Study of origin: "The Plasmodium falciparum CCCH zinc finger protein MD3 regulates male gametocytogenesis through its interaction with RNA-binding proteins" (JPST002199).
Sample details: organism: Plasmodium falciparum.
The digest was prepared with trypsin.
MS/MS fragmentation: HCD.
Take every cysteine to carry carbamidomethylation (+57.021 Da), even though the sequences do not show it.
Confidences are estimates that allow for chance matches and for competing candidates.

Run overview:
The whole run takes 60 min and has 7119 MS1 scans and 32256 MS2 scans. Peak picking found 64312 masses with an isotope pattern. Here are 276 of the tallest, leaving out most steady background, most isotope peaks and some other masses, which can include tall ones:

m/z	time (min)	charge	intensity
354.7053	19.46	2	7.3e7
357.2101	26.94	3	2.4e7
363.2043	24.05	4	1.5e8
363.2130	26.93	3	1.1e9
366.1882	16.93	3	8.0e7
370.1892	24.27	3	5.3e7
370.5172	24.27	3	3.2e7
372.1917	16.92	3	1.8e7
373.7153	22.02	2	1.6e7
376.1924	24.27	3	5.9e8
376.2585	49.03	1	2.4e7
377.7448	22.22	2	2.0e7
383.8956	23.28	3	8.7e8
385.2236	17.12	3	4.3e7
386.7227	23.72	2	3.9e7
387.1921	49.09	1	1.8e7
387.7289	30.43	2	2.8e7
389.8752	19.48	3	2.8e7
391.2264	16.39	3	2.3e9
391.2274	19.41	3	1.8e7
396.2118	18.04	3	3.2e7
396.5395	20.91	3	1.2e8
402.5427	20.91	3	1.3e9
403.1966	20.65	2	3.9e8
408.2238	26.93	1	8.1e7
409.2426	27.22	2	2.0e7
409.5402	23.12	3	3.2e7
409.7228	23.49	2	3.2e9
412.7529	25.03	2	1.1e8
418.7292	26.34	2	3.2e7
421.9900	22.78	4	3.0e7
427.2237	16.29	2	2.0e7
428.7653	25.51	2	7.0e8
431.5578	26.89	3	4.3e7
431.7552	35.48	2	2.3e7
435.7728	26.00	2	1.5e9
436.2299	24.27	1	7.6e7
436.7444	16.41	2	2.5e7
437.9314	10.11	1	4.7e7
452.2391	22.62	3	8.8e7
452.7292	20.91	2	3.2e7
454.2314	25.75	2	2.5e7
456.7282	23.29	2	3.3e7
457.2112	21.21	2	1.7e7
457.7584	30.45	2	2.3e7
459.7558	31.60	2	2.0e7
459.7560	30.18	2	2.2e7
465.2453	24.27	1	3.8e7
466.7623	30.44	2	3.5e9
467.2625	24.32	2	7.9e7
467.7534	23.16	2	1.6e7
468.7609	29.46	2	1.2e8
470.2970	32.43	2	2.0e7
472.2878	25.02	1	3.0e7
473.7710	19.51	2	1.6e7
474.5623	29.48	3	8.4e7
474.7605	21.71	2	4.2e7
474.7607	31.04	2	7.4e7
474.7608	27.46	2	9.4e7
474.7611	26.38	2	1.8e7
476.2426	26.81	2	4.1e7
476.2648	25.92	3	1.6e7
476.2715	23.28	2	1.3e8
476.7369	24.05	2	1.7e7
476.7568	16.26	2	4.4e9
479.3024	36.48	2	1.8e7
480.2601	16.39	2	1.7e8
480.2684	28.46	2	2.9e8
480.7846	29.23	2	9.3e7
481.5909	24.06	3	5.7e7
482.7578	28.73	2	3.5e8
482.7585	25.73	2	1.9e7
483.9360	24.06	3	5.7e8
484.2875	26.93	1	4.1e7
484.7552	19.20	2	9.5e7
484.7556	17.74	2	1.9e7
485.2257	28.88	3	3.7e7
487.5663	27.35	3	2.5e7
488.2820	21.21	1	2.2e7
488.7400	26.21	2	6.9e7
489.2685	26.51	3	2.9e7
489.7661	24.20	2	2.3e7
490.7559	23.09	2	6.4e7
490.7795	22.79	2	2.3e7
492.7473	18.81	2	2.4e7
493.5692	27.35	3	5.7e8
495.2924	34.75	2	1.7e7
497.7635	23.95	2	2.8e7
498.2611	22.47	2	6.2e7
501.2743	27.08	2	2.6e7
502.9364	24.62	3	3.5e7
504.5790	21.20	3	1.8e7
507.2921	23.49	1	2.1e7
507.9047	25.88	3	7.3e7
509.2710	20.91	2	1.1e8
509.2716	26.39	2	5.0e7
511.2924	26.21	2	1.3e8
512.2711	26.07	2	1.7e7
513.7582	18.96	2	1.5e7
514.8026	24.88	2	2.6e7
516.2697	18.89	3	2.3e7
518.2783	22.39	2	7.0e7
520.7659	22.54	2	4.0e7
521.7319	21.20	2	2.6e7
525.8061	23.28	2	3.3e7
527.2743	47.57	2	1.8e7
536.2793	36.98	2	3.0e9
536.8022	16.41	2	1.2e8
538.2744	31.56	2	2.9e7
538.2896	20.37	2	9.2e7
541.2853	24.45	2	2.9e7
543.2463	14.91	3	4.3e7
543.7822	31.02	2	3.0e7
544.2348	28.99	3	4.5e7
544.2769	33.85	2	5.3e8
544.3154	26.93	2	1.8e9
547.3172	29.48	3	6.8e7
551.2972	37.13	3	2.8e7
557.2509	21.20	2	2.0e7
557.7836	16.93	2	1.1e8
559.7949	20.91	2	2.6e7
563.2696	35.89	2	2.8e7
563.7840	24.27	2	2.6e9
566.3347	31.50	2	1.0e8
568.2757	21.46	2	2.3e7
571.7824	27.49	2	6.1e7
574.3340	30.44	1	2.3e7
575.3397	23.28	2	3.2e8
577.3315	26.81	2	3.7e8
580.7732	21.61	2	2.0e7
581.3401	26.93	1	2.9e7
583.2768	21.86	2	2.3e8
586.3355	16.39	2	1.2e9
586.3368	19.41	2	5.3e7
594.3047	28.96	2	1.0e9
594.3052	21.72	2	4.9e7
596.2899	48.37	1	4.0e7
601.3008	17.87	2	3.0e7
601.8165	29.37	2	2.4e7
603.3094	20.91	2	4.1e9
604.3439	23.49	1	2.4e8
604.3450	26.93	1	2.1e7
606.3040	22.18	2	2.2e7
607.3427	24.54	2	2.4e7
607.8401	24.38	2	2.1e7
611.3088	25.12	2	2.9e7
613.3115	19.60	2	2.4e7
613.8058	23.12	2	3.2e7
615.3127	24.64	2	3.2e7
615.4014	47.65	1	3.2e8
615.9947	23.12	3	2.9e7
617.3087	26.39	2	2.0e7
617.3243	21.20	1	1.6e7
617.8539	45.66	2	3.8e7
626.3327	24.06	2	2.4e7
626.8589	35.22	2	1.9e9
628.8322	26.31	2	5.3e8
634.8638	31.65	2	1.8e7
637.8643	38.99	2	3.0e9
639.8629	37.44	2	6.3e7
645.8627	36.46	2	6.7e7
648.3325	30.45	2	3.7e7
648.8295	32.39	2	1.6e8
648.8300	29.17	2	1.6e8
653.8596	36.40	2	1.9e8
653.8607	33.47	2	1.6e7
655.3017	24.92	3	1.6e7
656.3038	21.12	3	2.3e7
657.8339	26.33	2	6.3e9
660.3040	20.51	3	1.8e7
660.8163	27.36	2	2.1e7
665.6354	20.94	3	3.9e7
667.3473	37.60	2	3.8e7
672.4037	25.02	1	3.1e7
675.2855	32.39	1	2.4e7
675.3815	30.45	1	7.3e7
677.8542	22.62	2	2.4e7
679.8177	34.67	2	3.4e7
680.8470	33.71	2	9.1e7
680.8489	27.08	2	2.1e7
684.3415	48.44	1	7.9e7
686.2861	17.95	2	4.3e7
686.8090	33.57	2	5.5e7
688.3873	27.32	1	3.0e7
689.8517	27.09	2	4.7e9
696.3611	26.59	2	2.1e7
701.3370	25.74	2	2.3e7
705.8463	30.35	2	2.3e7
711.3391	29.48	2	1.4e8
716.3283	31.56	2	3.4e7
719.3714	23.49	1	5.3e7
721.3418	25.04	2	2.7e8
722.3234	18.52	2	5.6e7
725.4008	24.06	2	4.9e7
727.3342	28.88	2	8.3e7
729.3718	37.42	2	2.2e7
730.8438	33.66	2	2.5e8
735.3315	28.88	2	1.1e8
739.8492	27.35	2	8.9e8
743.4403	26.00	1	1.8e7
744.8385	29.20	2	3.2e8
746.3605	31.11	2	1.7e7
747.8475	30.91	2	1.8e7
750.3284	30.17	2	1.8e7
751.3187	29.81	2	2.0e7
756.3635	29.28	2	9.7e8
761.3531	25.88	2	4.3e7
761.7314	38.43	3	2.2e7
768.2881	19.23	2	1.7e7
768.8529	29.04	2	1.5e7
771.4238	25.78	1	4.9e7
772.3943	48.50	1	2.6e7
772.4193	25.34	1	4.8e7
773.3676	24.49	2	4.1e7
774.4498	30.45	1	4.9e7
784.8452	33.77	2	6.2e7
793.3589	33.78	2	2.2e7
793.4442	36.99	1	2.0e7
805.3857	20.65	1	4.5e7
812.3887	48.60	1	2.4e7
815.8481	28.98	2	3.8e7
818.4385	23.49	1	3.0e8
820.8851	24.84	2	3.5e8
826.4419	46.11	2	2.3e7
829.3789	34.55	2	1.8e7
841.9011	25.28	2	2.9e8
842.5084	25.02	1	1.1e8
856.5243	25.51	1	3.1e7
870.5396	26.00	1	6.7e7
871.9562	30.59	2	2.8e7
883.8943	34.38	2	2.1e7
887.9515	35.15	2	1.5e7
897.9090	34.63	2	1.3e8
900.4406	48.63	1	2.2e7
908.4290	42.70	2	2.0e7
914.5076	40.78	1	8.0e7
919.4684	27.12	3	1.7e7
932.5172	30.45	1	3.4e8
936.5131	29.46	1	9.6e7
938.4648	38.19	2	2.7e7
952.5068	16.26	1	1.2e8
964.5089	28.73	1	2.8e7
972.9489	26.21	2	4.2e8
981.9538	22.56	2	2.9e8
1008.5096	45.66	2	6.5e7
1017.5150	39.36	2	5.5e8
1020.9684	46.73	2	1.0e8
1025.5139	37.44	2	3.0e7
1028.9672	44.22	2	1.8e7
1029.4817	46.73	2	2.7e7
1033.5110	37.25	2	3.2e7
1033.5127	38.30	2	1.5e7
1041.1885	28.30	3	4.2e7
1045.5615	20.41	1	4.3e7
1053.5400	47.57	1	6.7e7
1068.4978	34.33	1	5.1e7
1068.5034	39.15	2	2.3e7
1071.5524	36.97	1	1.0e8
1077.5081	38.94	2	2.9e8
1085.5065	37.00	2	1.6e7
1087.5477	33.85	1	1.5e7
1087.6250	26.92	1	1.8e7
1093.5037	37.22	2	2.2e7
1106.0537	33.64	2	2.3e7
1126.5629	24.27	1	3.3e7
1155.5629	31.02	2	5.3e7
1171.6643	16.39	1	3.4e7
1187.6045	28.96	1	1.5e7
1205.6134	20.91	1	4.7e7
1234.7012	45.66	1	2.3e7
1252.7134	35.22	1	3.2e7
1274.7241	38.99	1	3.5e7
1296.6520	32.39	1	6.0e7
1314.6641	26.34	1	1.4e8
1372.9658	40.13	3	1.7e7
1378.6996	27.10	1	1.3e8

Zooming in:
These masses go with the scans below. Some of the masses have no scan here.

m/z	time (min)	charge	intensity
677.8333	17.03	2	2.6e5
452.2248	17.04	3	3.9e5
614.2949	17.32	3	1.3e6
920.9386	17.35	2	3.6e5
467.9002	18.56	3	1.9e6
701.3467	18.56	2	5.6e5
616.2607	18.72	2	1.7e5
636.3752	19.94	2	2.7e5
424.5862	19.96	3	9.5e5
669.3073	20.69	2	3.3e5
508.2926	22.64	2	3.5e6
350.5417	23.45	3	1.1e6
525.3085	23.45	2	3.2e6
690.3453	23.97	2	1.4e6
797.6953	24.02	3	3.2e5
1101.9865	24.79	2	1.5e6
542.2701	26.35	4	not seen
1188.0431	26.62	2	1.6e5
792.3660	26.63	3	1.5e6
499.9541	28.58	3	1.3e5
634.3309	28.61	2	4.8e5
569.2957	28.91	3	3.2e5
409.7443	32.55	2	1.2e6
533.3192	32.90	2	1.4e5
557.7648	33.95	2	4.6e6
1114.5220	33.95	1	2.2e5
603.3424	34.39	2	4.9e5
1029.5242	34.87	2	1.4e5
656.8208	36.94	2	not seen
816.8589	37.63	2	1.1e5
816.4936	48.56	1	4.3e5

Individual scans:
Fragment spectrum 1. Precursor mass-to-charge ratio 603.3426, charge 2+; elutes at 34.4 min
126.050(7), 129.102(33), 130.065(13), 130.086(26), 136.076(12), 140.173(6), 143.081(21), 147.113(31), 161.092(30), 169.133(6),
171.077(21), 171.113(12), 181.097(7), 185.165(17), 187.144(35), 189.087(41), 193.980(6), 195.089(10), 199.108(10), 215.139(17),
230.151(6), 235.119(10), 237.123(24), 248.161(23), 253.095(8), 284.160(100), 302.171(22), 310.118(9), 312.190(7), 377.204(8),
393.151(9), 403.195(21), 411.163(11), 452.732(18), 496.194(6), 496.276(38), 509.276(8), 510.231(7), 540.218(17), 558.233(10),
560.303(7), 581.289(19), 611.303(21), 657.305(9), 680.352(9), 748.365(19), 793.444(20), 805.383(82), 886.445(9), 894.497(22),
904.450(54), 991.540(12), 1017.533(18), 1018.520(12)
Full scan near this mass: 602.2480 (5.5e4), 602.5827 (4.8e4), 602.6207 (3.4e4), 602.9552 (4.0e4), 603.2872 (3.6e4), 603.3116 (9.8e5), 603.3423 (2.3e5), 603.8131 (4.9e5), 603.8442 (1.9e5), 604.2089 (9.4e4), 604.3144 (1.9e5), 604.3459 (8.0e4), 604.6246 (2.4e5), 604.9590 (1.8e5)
Peak assignments: 129.102 = y1-18, 130.086 = y1-17, 147.113 = y1, 187.144 = a2, 215.139 = b2, 312.190 = b3, 377.204 = y3, 496.276 = y9(2+), 581.289 = y5, 680.352 = y6, 793.444 = y7, 894.497 = y8, 991.540 = y9
Match: LTPTLVGFTEK
Match probability: 95%

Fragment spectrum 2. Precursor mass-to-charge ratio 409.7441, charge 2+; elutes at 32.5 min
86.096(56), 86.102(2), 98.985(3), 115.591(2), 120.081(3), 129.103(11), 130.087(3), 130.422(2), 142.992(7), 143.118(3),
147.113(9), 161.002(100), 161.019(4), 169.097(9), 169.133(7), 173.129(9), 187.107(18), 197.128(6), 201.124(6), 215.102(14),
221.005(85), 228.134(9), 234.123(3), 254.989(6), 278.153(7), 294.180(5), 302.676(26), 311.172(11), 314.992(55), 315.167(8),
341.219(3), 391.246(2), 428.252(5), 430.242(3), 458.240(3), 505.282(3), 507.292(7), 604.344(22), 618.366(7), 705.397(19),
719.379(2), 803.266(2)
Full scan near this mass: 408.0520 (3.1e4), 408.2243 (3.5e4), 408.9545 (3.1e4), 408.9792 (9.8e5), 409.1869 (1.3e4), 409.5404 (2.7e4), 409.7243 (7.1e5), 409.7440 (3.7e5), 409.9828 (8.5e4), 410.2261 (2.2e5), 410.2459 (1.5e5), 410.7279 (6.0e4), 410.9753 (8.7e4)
Peak assignments: 86.096 = L/I immonium, 129.103 = y1-18, 130.087 = y1-17, 147.113 = y1, 173.129 = a2, 201.124 = b2, 278.153 = y2, 315.167 = SLN internal, 341.219 = LNL internal, 428.252 = b4, 505.282 = y4, 618.366 = y5, 705.397 = y6
Match: LSLNLMK
Match probability: 95%

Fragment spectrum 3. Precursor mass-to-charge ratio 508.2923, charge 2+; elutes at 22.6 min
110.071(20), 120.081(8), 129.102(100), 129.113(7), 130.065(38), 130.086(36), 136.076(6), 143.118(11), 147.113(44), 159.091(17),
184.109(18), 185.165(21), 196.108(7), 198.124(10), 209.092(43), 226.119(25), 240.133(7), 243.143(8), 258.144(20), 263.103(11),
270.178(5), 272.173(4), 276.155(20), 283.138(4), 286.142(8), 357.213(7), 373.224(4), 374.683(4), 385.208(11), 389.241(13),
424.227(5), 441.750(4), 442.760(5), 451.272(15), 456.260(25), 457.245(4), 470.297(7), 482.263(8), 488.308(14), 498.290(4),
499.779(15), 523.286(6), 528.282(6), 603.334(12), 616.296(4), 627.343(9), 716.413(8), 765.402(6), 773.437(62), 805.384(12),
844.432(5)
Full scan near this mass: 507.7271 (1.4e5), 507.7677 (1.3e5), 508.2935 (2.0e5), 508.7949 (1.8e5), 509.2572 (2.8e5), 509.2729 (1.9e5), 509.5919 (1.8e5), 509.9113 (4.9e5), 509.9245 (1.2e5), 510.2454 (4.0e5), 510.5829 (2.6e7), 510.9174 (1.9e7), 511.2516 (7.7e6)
Peak assignments: 129.102 = y1-18, 130.086 = y1-17, 147.113 = y1, 198.124 = b4-18(2+), 226.119 = b2-17, 243.143 = b2, 258.144 = y2-18, 272.173 = a3, 276.155 = y2, 283.138 = b3-17, 286.142 = GLD internal, 385.208 = GLDV internal, 389.241 = y3, 442.760 = y8-17(2+), 451.272 = y8(2+), 470.297 = y4-18, 488.308 = y4, 499.779 = precursor-17(2+), 528.282 = b5, 603.334 = y5, 627.343 = b6, 716.413 = y6, 773.437 = y7
Match: NKGLDVLEK
Match probability: 99%

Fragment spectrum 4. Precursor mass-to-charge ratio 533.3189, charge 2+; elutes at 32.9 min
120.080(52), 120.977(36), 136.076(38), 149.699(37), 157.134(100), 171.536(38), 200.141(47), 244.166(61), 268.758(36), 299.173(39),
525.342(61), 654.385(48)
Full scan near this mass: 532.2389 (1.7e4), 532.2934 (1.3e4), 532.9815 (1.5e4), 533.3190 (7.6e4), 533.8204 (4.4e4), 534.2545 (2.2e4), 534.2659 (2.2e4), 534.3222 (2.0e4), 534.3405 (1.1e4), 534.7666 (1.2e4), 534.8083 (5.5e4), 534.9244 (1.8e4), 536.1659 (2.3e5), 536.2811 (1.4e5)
Peak assignments: 157.134 = a2, 244.166 = y2, 299.173 = b3, 525.342 = y5, 654.385 = y6
Match: ALNLEPALPK
Match probability: 90%

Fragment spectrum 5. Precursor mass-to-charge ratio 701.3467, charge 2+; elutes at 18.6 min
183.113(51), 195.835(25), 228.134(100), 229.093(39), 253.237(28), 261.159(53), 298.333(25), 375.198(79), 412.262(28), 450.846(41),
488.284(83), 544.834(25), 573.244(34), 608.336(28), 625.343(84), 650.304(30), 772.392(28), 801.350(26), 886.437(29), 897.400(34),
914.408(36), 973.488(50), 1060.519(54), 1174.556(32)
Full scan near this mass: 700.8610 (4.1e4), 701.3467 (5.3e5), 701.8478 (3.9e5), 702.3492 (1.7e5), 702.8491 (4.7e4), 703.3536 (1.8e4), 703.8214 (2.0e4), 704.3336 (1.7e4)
Peak assignments: 228.134 = b2, 229.093 = NN internal, 261.159 = y2, 375.198 = y3, 488.284 = y4, 625.343 = y5, 897.400 = b8-17, 914.408 = b8, 973.488 = y8, 1060.519 = y9, 1174.556 = y10
Match: LNNSSNFHINNK
Match probability: 99%

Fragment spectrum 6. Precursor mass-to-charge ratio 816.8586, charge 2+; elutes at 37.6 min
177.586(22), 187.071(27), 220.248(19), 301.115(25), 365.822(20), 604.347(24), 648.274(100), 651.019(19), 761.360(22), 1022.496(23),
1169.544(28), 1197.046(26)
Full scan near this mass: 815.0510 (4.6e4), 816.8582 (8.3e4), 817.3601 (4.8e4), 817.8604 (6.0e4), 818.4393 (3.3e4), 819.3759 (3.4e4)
Peak assignments: 187.071 = b2, 301.115 = b3, 648.274 = y5, 761.360 = y6, 1169.544 = b10
Match: DANYFNFIPSCER
Match probability: 90%

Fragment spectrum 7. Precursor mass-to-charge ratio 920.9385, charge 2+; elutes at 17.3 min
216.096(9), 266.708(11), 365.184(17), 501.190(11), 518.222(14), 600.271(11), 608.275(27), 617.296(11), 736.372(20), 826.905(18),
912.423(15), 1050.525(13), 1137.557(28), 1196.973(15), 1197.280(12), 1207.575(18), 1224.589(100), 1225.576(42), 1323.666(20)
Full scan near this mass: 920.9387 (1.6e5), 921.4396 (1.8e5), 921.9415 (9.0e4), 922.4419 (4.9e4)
Peak assignments: 365.184 = y3, 501.190 = b5-17, 518.222 = b5, 600.271 = b6-17, 608.275 = y5, 617.296 = b6, 736.372 = y6, 826.905 = y15(2+), 912.423 = precursor-17(2+), 1050.525 = y9, 1137.557 = y10, 1207.575 = y11-17, 1224.589 = y11, 1323.666 = y12
Match: TSTNNVSSNSLKNESMK
Match probability: 99%

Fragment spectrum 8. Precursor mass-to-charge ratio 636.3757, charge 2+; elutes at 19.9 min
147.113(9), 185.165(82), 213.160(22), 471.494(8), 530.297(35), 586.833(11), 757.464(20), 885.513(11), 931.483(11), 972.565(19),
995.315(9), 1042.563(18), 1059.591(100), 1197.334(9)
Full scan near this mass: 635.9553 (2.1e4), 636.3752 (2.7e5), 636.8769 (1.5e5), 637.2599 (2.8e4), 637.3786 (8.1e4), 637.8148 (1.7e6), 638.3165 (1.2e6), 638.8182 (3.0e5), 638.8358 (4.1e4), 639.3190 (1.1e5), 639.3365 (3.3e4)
Peak assignments: 147.113 = y1, 185.165 = a2, 213.160 = b2, 530.297 = y9(2+), 586.833 = y10(2+), 757.464 = y6, 885.513 = y7, 972.565 = y8, 1042.563 = y9-17, 1059.591 = y9
Match: VISSQNNILRK
Match probability: 99%

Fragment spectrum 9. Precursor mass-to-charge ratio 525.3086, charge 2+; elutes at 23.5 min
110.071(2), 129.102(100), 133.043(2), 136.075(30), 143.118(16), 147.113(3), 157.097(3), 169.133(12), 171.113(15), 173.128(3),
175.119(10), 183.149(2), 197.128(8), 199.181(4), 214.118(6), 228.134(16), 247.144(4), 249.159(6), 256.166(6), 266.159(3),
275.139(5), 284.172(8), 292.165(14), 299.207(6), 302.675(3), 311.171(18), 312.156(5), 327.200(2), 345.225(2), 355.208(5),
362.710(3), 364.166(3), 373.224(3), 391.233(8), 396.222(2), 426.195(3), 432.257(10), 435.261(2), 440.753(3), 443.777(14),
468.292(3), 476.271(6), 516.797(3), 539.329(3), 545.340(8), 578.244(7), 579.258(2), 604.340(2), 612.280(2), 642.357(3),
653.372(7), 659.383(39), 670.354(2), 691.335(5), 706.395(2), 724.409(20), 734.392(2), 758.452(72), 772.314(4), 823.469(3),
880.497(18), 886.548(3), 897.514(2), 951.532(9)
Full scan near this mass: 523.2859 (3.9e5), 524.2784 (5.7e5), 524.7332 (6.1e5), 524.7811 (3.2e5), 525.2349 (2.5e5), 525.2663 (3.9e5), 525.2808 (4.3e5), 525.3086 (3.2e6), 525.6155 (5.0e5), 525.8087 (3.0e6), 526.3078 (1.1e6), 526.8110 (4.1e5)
Peak assignments: 136.075 = Y immonium, 175.119 = y1, 275.139 = b2-17, 292.165 = b2, 327.200 = VNL internal, 345.225 = y3, 373.224 = b3-18, 391.233 = b3, 432.257 = y4, 435.261 = y8-17(2+), 443.777 = y8(2+), 516.797 = precursor-17(2+), 545.340 = y5, 642.357 = y6-17, 659.383 = y6, 758.452 = y7, 886.548 = y8
Match: YKVNLSVAR
Match probability: 99%

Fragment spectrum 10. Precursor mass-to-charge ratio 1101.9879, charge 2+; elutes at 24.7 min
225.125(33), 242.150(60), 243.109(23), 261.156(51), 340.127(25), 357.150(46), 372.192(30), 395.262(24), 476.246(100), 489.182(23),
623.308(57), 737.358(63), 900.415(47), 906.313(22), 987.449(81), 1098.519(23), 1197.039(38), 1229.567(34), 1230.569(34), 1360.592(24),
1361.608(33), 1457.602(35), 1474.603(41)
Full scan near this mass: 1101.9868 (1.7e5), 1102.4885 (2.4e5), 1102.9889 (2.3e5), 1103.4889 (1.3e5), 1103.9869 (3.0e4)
Peak assignments: 225.125 = b2-17, 242.150 = b2, 243.109 = QN internal, 261.156 = y2, 357.150 = QNN internal, 372.192 = y3-17, 476.246 = y4, 623.308 = y5, 737.358 = y6, 900.415 = y7, 987.449 = y8, 1229.567 = y10, 1230.569 = y10 M+1, 1360.592 = y11, 1457.602 = y12-17
Match: IQNNQMNMNQSYNFSQNK
Match probability: 99%

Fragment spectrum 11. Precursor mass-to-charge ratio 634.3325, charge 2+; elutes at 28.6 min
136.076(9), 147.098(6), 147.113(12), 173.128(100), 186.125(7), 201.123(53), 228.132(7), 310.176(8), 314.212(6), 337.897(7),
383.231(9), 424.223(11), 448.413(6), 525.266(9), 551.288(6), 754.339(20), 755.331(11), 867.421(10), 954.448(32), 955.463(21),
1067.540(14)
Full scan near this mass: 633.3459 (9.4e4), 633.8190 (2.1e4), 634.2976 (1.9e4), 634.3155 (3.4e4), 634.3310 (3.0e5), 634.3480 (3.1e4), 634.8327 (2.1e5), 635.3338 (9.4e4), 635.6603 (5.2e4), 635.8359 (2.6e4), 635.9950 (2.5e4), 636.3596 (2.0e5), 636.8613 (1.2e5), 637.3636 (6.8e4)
Peak assignments: 136.076 = Y immonium, 147.113 = y1, 173.128 = a2, 201.123 = b2, 228.132 = IN internal, 310.176 = y2, 314.212 = b3, 383.231 = b4-18, 424.223 = y3, 525.266 = y4, 754.339 = y6, 867.421 = y7, 954.448 = y8, 1067.540 = y9
Match: SIISINDTNYK
Match probability: 99%

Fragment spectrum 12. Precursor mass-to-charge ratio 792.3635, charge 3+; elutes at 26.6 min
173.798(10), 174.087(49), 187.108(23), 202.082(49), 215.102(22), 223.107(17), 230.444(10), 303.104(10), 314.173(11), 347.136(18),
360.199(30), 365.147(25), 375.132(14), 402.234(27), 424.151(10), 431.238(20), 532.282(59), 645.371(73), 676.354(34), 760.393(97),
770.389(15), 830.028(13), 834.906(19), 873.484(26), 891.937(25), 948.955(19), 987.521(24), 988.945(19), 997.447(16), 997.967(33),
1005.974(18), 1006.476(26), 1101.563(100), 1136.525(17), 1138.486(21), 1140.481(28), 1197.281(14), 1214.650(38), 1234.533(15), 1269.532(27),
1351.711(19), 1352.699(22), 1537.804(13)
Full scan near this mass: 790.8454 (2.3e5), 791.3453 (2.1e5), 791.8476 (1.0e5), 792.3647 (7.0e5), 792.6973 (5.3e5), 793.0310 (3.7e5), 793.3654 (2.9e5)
Peak assignments: 174.087 = a2, 202.082 = b2, 347.136 = b3-18, 360.199 = y3, 365.147 = b3, 431.238 = y4, 532.282 = y5, 645.371 = y6, 676.354 = y12(2+), 760.393 = y7, 834.906 = y15(2+), 873.484 = y8, 891.937 = y16(2+), 948.955 = y17(2+), 987.521 = y9, 997.447 = y18-17(2+), 1005.974 = y18(2+), 1006.476 = y18(2+) M+1, 1101.563 = y10, 1214.650 = y11, 1351.711 = y12
Match: NSYNNNMGEHINNIDITAGQR
Match probability: 99%

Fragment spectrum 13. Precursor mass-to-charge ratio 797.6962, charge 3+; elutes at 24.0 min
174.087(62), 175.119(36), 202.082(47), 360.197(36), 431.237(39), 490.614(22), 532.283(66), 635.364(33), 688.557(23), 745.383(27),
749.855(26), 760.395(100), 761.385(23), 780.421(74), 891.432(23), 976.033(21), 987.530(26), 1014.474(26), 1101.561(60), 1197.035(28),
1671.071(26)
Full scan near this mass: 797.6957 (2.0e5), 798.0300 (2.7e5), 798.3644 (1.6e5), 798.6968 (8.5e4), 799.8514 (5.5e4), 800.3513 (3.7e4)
Against scan 12, this peptide measures about 16.00 Da heavier. Recurring here: scan 12's b2, y3, y4, y5, y7, y9 and y10.
Peak assignments: 174.087 = a2, 175.119 = y1, 202.082 = b2, 360.197 = y3, 431.237 = y4, 532.283 = y5, 760.395 = y7, 987.530 = y9, 1101.561 = y10
Match: NSYNNNM(ox)GEHINNIDITAGQR
Match probability: 90%

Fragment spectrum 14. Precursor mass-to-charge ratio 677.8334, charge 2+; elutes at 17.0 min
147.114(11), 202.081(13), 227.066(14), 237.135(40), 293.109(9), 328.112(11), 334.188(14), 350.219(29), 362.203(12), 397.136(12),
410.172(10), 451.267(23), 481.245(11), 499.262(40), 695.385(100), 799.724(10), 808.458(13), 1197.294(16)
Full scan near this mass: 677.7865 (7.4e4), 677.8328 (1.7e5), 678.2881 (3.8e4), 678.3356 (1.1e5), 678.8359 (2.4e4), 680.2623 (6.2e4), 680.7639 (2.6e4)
Peak assignments: 147.114 = y1, 202.081 = SN internal, 227.066 = b2-18, 237.135 = VH internal, 328.112 = b3-18, 334.188 = PVH internal, 362.203 = y3, 481.245 = y4-18, 499.262 = y4, 695.385 = y6, 808.458 = y7
Match: EDTSNIPVHTNK
Match probability: 90%

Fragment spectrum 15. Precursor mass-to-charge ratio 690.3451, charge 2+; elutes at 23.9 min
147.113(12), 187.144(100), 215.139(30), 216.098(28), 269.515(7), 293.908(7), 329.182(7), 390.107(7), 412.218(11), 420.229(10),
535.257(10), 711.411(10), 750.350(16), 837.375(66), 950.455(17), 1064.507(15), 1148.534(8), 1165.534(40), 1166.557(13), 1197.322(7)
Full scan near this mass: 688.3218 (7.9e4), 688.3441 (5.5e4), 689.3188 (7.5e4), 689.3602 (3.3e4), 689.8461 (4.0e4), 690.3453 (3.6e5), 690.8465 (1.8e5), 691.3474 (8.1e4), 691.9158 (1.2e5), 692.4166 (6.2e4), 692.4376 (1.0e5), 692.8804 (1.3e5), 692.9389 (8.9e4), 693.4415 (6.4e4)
Peak assignments: 147.113 = y1, 187.144 = a2, 215.139 = b2, 216.098 = TN internal, 329.182 = ITN internal, 390.107 = NDC internal, 412.218 = b4-18, 420.229 = y3, 535.257 = y4, 750.350 = y6, 837.375 = y7, 950.455 = y8, 1064.507 = y9, 1148.534 = y10-17, 1165.534 = y10
Match: TITNISTNDCIK
Match probability: 99%

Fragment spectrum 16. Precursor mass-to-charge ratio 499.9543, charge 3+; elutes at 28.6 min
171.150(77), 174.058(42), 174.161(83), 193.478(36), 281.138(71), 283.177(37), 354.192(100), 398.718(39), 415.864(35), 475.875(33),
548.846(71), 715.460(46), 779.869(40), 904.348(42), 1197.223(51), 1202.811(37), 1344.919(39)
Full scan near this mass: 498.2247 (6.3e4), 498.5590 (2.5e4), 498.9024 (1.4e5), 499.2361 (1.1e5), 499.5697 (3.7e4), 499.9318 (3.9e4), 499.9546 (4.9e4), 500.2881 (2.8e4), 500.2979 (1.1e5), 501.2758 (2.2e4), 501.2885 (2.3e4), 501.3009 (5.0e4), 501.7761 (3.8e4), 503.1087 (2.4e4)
Peak assignments: -
Match: not identified

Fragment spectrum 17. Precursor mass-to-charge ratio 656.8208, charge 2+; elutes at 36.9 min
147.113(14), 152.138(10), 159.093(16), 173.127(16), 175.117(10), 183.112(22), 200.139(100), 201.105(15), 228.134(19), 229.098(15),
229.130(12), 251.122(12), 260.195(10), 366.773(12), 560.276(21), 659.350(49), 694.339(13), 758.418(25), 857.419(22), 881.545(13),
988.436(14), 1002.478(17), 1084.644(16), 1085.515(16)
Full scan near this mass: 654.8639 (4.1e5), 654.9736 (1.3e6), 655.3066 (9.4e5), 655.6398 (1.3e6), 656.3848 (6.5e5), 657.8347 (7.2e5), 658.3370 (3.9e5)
Peak assignments: 175.117 = y1, 200.139 = a2, 228.134 = b2, 694.339 = y6, 857.419 = y7, 988.436 = y8, 1085.515 = y9
Match: INPMYSDLFGR
Match probability: 90%

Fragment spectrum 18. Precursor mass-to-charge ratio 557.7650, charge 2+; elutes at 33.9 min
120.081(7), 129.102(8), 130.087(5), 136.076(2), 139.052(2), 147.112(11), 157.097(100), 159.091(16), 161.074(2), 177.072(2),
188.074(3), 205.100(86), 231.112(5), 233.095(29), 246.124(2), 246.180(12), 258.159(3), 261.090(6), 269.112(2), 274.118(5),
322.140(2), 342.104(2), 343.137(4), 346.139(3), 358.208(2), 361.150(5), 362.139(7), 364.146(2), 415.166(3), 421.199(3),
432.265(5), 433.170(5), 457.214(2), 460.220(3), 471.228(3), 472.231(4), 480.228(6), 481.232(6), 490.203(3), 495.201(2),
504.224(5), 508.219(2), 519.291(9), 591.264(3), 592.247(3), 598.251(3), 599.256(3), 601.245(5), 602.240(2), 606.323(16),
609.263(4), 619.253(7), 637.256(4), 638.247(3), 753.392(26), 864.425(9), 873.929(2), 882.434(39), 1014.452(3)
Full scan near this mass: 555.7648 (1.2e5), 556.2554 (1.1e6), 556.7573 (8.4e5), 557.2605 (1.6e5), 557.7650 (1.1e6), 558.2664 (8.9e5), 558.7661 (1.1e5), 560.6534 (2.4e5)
Peak assignments: 120.081 = F immonium, 129.102 = y1-18, 130.087 = y1-17, 147.112 = y1, 159.091 = W immonium, 205.100 = a2, 233.095 = b2, 246.124 = SW-28 internal, 246.180 = y2, 261.090 = ME internal, 274.118 = SW internal, 322.140 = FSS internal, 343.137 = SSW-18 internal, 361.150 = SSW internal, 362.139 = b3, 460.220 = SSWV internal, 508.219 = FSSW internal, 519.291 = y4, 606.323 = y5, 753.392 = y6, 864.425 = y7-18, 882.434 = y7
Match: TMEFSSWVK
Match probability: 99%

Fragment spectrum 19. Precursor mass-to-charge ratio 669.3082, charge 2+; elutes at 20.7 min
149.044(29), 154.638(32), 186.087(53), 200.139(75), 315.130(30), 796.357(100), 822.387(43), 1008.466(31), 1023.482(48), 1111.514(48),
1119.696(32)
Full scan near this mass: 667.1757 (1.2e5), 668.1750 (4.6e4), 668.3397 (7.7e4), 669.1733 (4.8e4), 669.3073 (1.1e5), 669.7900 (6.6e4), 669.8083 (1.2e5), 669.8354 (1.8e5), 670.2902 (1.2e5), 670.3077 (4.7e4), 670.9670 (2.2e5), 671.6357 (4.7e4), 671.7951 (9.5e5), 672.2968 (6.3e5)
Peak assignments: 186.087 = b2, 315.130 = b3, 796.357 = y7, 1023.482 = y9
Match: NAENIGNSESFR
Match probability: 90%

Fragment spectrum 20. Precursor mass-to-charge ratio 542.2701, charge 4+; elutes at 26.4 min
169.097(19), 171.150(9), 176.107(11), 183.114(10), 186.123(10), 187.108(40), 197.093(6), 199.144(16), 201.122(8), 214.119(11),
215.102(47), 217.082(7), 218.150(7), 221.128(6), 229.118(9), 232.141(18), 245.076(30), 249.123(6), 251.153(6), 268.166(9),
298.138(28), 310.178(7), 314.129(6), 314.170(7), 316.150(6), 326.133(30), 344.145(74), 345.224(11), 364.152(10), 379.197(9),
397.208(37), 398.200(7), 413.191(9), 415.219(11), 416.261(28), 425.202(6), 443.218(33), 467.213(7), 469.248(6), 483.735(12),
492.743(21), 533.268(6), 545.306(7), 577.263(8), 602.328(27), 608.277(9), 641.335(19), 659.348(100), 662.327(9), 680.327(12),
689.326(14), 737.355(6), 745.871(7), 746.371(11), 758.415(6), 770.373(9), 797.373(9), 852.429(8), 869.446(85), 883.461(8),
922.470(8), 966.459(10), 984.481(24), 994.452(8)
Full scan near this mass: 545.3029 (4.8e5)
Peak assignments: 201.122 = y2-17, 218.150 = y2, 221.128 = a2, 249.123 = b2, 364.152 = b3, 469.248 = y4, 577.263 = b5, 680.327 = y12-18(2+), 689.326 = y12(2+), 737.355 = y13-17(2+), 745.871 = y13(2+), 746.371 = y13(2+) M+1, 770.373 = y7, 852.429 = y15(2+), 883.461 = y8, 966.459 = b17-17(2+)
Match: FTDVNVIENNHISDVNHAK
Match probability: 90%

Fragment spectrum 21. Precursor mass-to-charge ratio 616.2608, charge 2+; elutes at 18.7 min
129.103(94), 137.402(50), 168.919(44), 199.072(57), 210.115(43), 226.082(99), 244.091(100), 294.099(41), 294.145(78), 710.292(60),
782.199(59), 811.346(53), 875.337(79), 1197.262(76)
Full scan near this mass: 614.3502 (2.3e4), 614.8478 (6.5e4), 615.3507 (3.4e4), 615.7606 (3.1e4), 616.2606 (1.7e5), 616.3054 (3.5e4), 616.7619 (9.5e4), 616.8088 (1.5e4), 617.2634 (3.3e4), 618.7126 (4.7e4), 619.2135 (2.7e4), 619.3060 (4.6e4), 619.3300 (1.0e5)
Peak assignments: 129.103 = y1-18, 226.082 = b2-18, 244.091 = b2, 294.145 = y2, 811.346 = y7-64, 875.337 = y7
Match: ENITDDYSM(ox)K
Match probability: 90%

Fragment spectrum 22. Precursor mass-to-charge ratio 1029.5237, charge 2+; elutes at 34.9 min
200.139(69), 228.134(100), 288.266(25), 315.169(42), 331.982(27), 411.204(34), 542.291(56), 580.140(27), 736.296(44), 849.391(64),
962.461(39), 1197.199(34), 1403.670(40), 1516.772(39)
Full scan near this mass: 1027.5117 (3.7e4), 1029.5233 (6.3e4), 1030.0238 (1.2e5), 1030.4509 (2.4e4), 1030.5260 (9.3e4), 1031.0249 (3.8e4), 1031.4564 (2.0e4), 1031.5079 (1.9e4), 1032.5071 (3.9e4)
Peak assignments: 200.139 = a2, 228.134 = b2, 315.169 = b3, 411.204 = b4-18, 542.291 = b5, 736.296 = y6, 849.391 = y7, 962.461 = y8, 1403.670 = y12, 1516.772 = y13
Match: NISNIINNNVILNNCSNK
Match probability: 90%

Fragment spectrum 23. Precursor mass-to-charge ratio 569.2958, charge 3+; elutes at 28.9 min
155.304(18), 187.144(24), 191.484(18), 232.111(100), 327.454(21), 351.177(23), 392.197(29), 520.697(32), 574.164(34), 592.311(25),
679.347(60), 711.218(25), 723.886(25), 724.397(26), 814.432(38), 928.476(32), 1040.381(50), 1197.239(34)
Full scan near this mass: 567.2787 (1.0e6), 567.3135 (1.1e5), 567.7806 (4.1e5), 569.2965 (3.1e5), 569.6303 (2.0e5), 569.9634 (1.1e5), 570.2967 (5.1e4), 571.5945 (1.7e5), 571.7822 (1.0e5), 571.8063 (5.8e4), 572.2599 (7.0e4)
Peak assignments: 232.111 = a2, 351.177 = b6(2+), 392.197 = y3, 592.311 = y5, 679.347 = y6, 723.886 = y13(2+), 814.432 = b7, 928.476 = b8
Match: CVSRPTLNVSSLNMK
Match probability: 99%

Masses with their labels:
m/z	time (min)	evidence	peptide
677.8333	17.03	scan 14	EDTSNIPVHTNK
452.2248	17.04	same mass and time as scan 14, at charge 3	EDTSNIPVHTNK
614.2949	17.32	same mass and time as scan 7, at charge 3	TSTNNVSSNSLKNESMK
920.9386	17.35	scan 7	TSTNNVSSNSLKNESMK
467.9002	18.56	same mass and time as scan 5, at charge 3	LNNSSNFHINNK
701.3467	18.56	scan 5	LNNSSNFHINNK
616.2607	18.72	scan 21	ENITDDYSM(ox)K
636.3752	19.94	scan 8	VISSQNNILRK
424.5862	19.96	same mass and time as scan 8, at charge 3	VISSQNNILRK
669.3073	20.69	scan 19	NAENIGNSESFR
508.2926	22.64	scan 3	NKGLDVLEK
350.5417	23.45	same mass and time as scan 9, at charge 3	YKVNLSVAR
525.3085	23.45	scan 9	YKVNLSVAR
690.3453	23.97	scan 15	TITNISTNDCIK
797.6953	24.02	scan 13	NSYNNNM(ox)GEHINNIDITAGQR
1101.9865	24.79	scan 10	IQNNQMNMNQSYNFSQNK
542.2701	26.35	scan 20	FTDVNVIENNHISDVNHAK
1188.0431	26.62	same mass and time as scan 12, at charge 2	NSYNNNMGEHINNIDITAGQR
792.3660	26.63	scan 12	NSYNNNMGEHINNIDITAGQR
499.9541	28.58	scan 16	unassigned
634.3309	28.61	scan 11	SIISINDTNYK
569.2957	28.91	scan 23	CVSRPTLNVSSLNMK
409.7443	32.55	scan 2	LSLNLMK
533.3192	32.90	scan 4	ALNLEPALPK
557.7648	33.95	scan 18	TMEFSSWVK
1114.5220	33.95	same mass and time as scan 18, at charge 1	TMEFSSWVK
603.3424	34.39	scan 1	LTPTLVGFTEK
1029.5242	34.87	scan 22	NISNIINNNVILNNCSNK
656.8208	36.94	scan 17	INPMYSDLFGR
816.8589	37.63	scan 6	DANYFNFIPSCER
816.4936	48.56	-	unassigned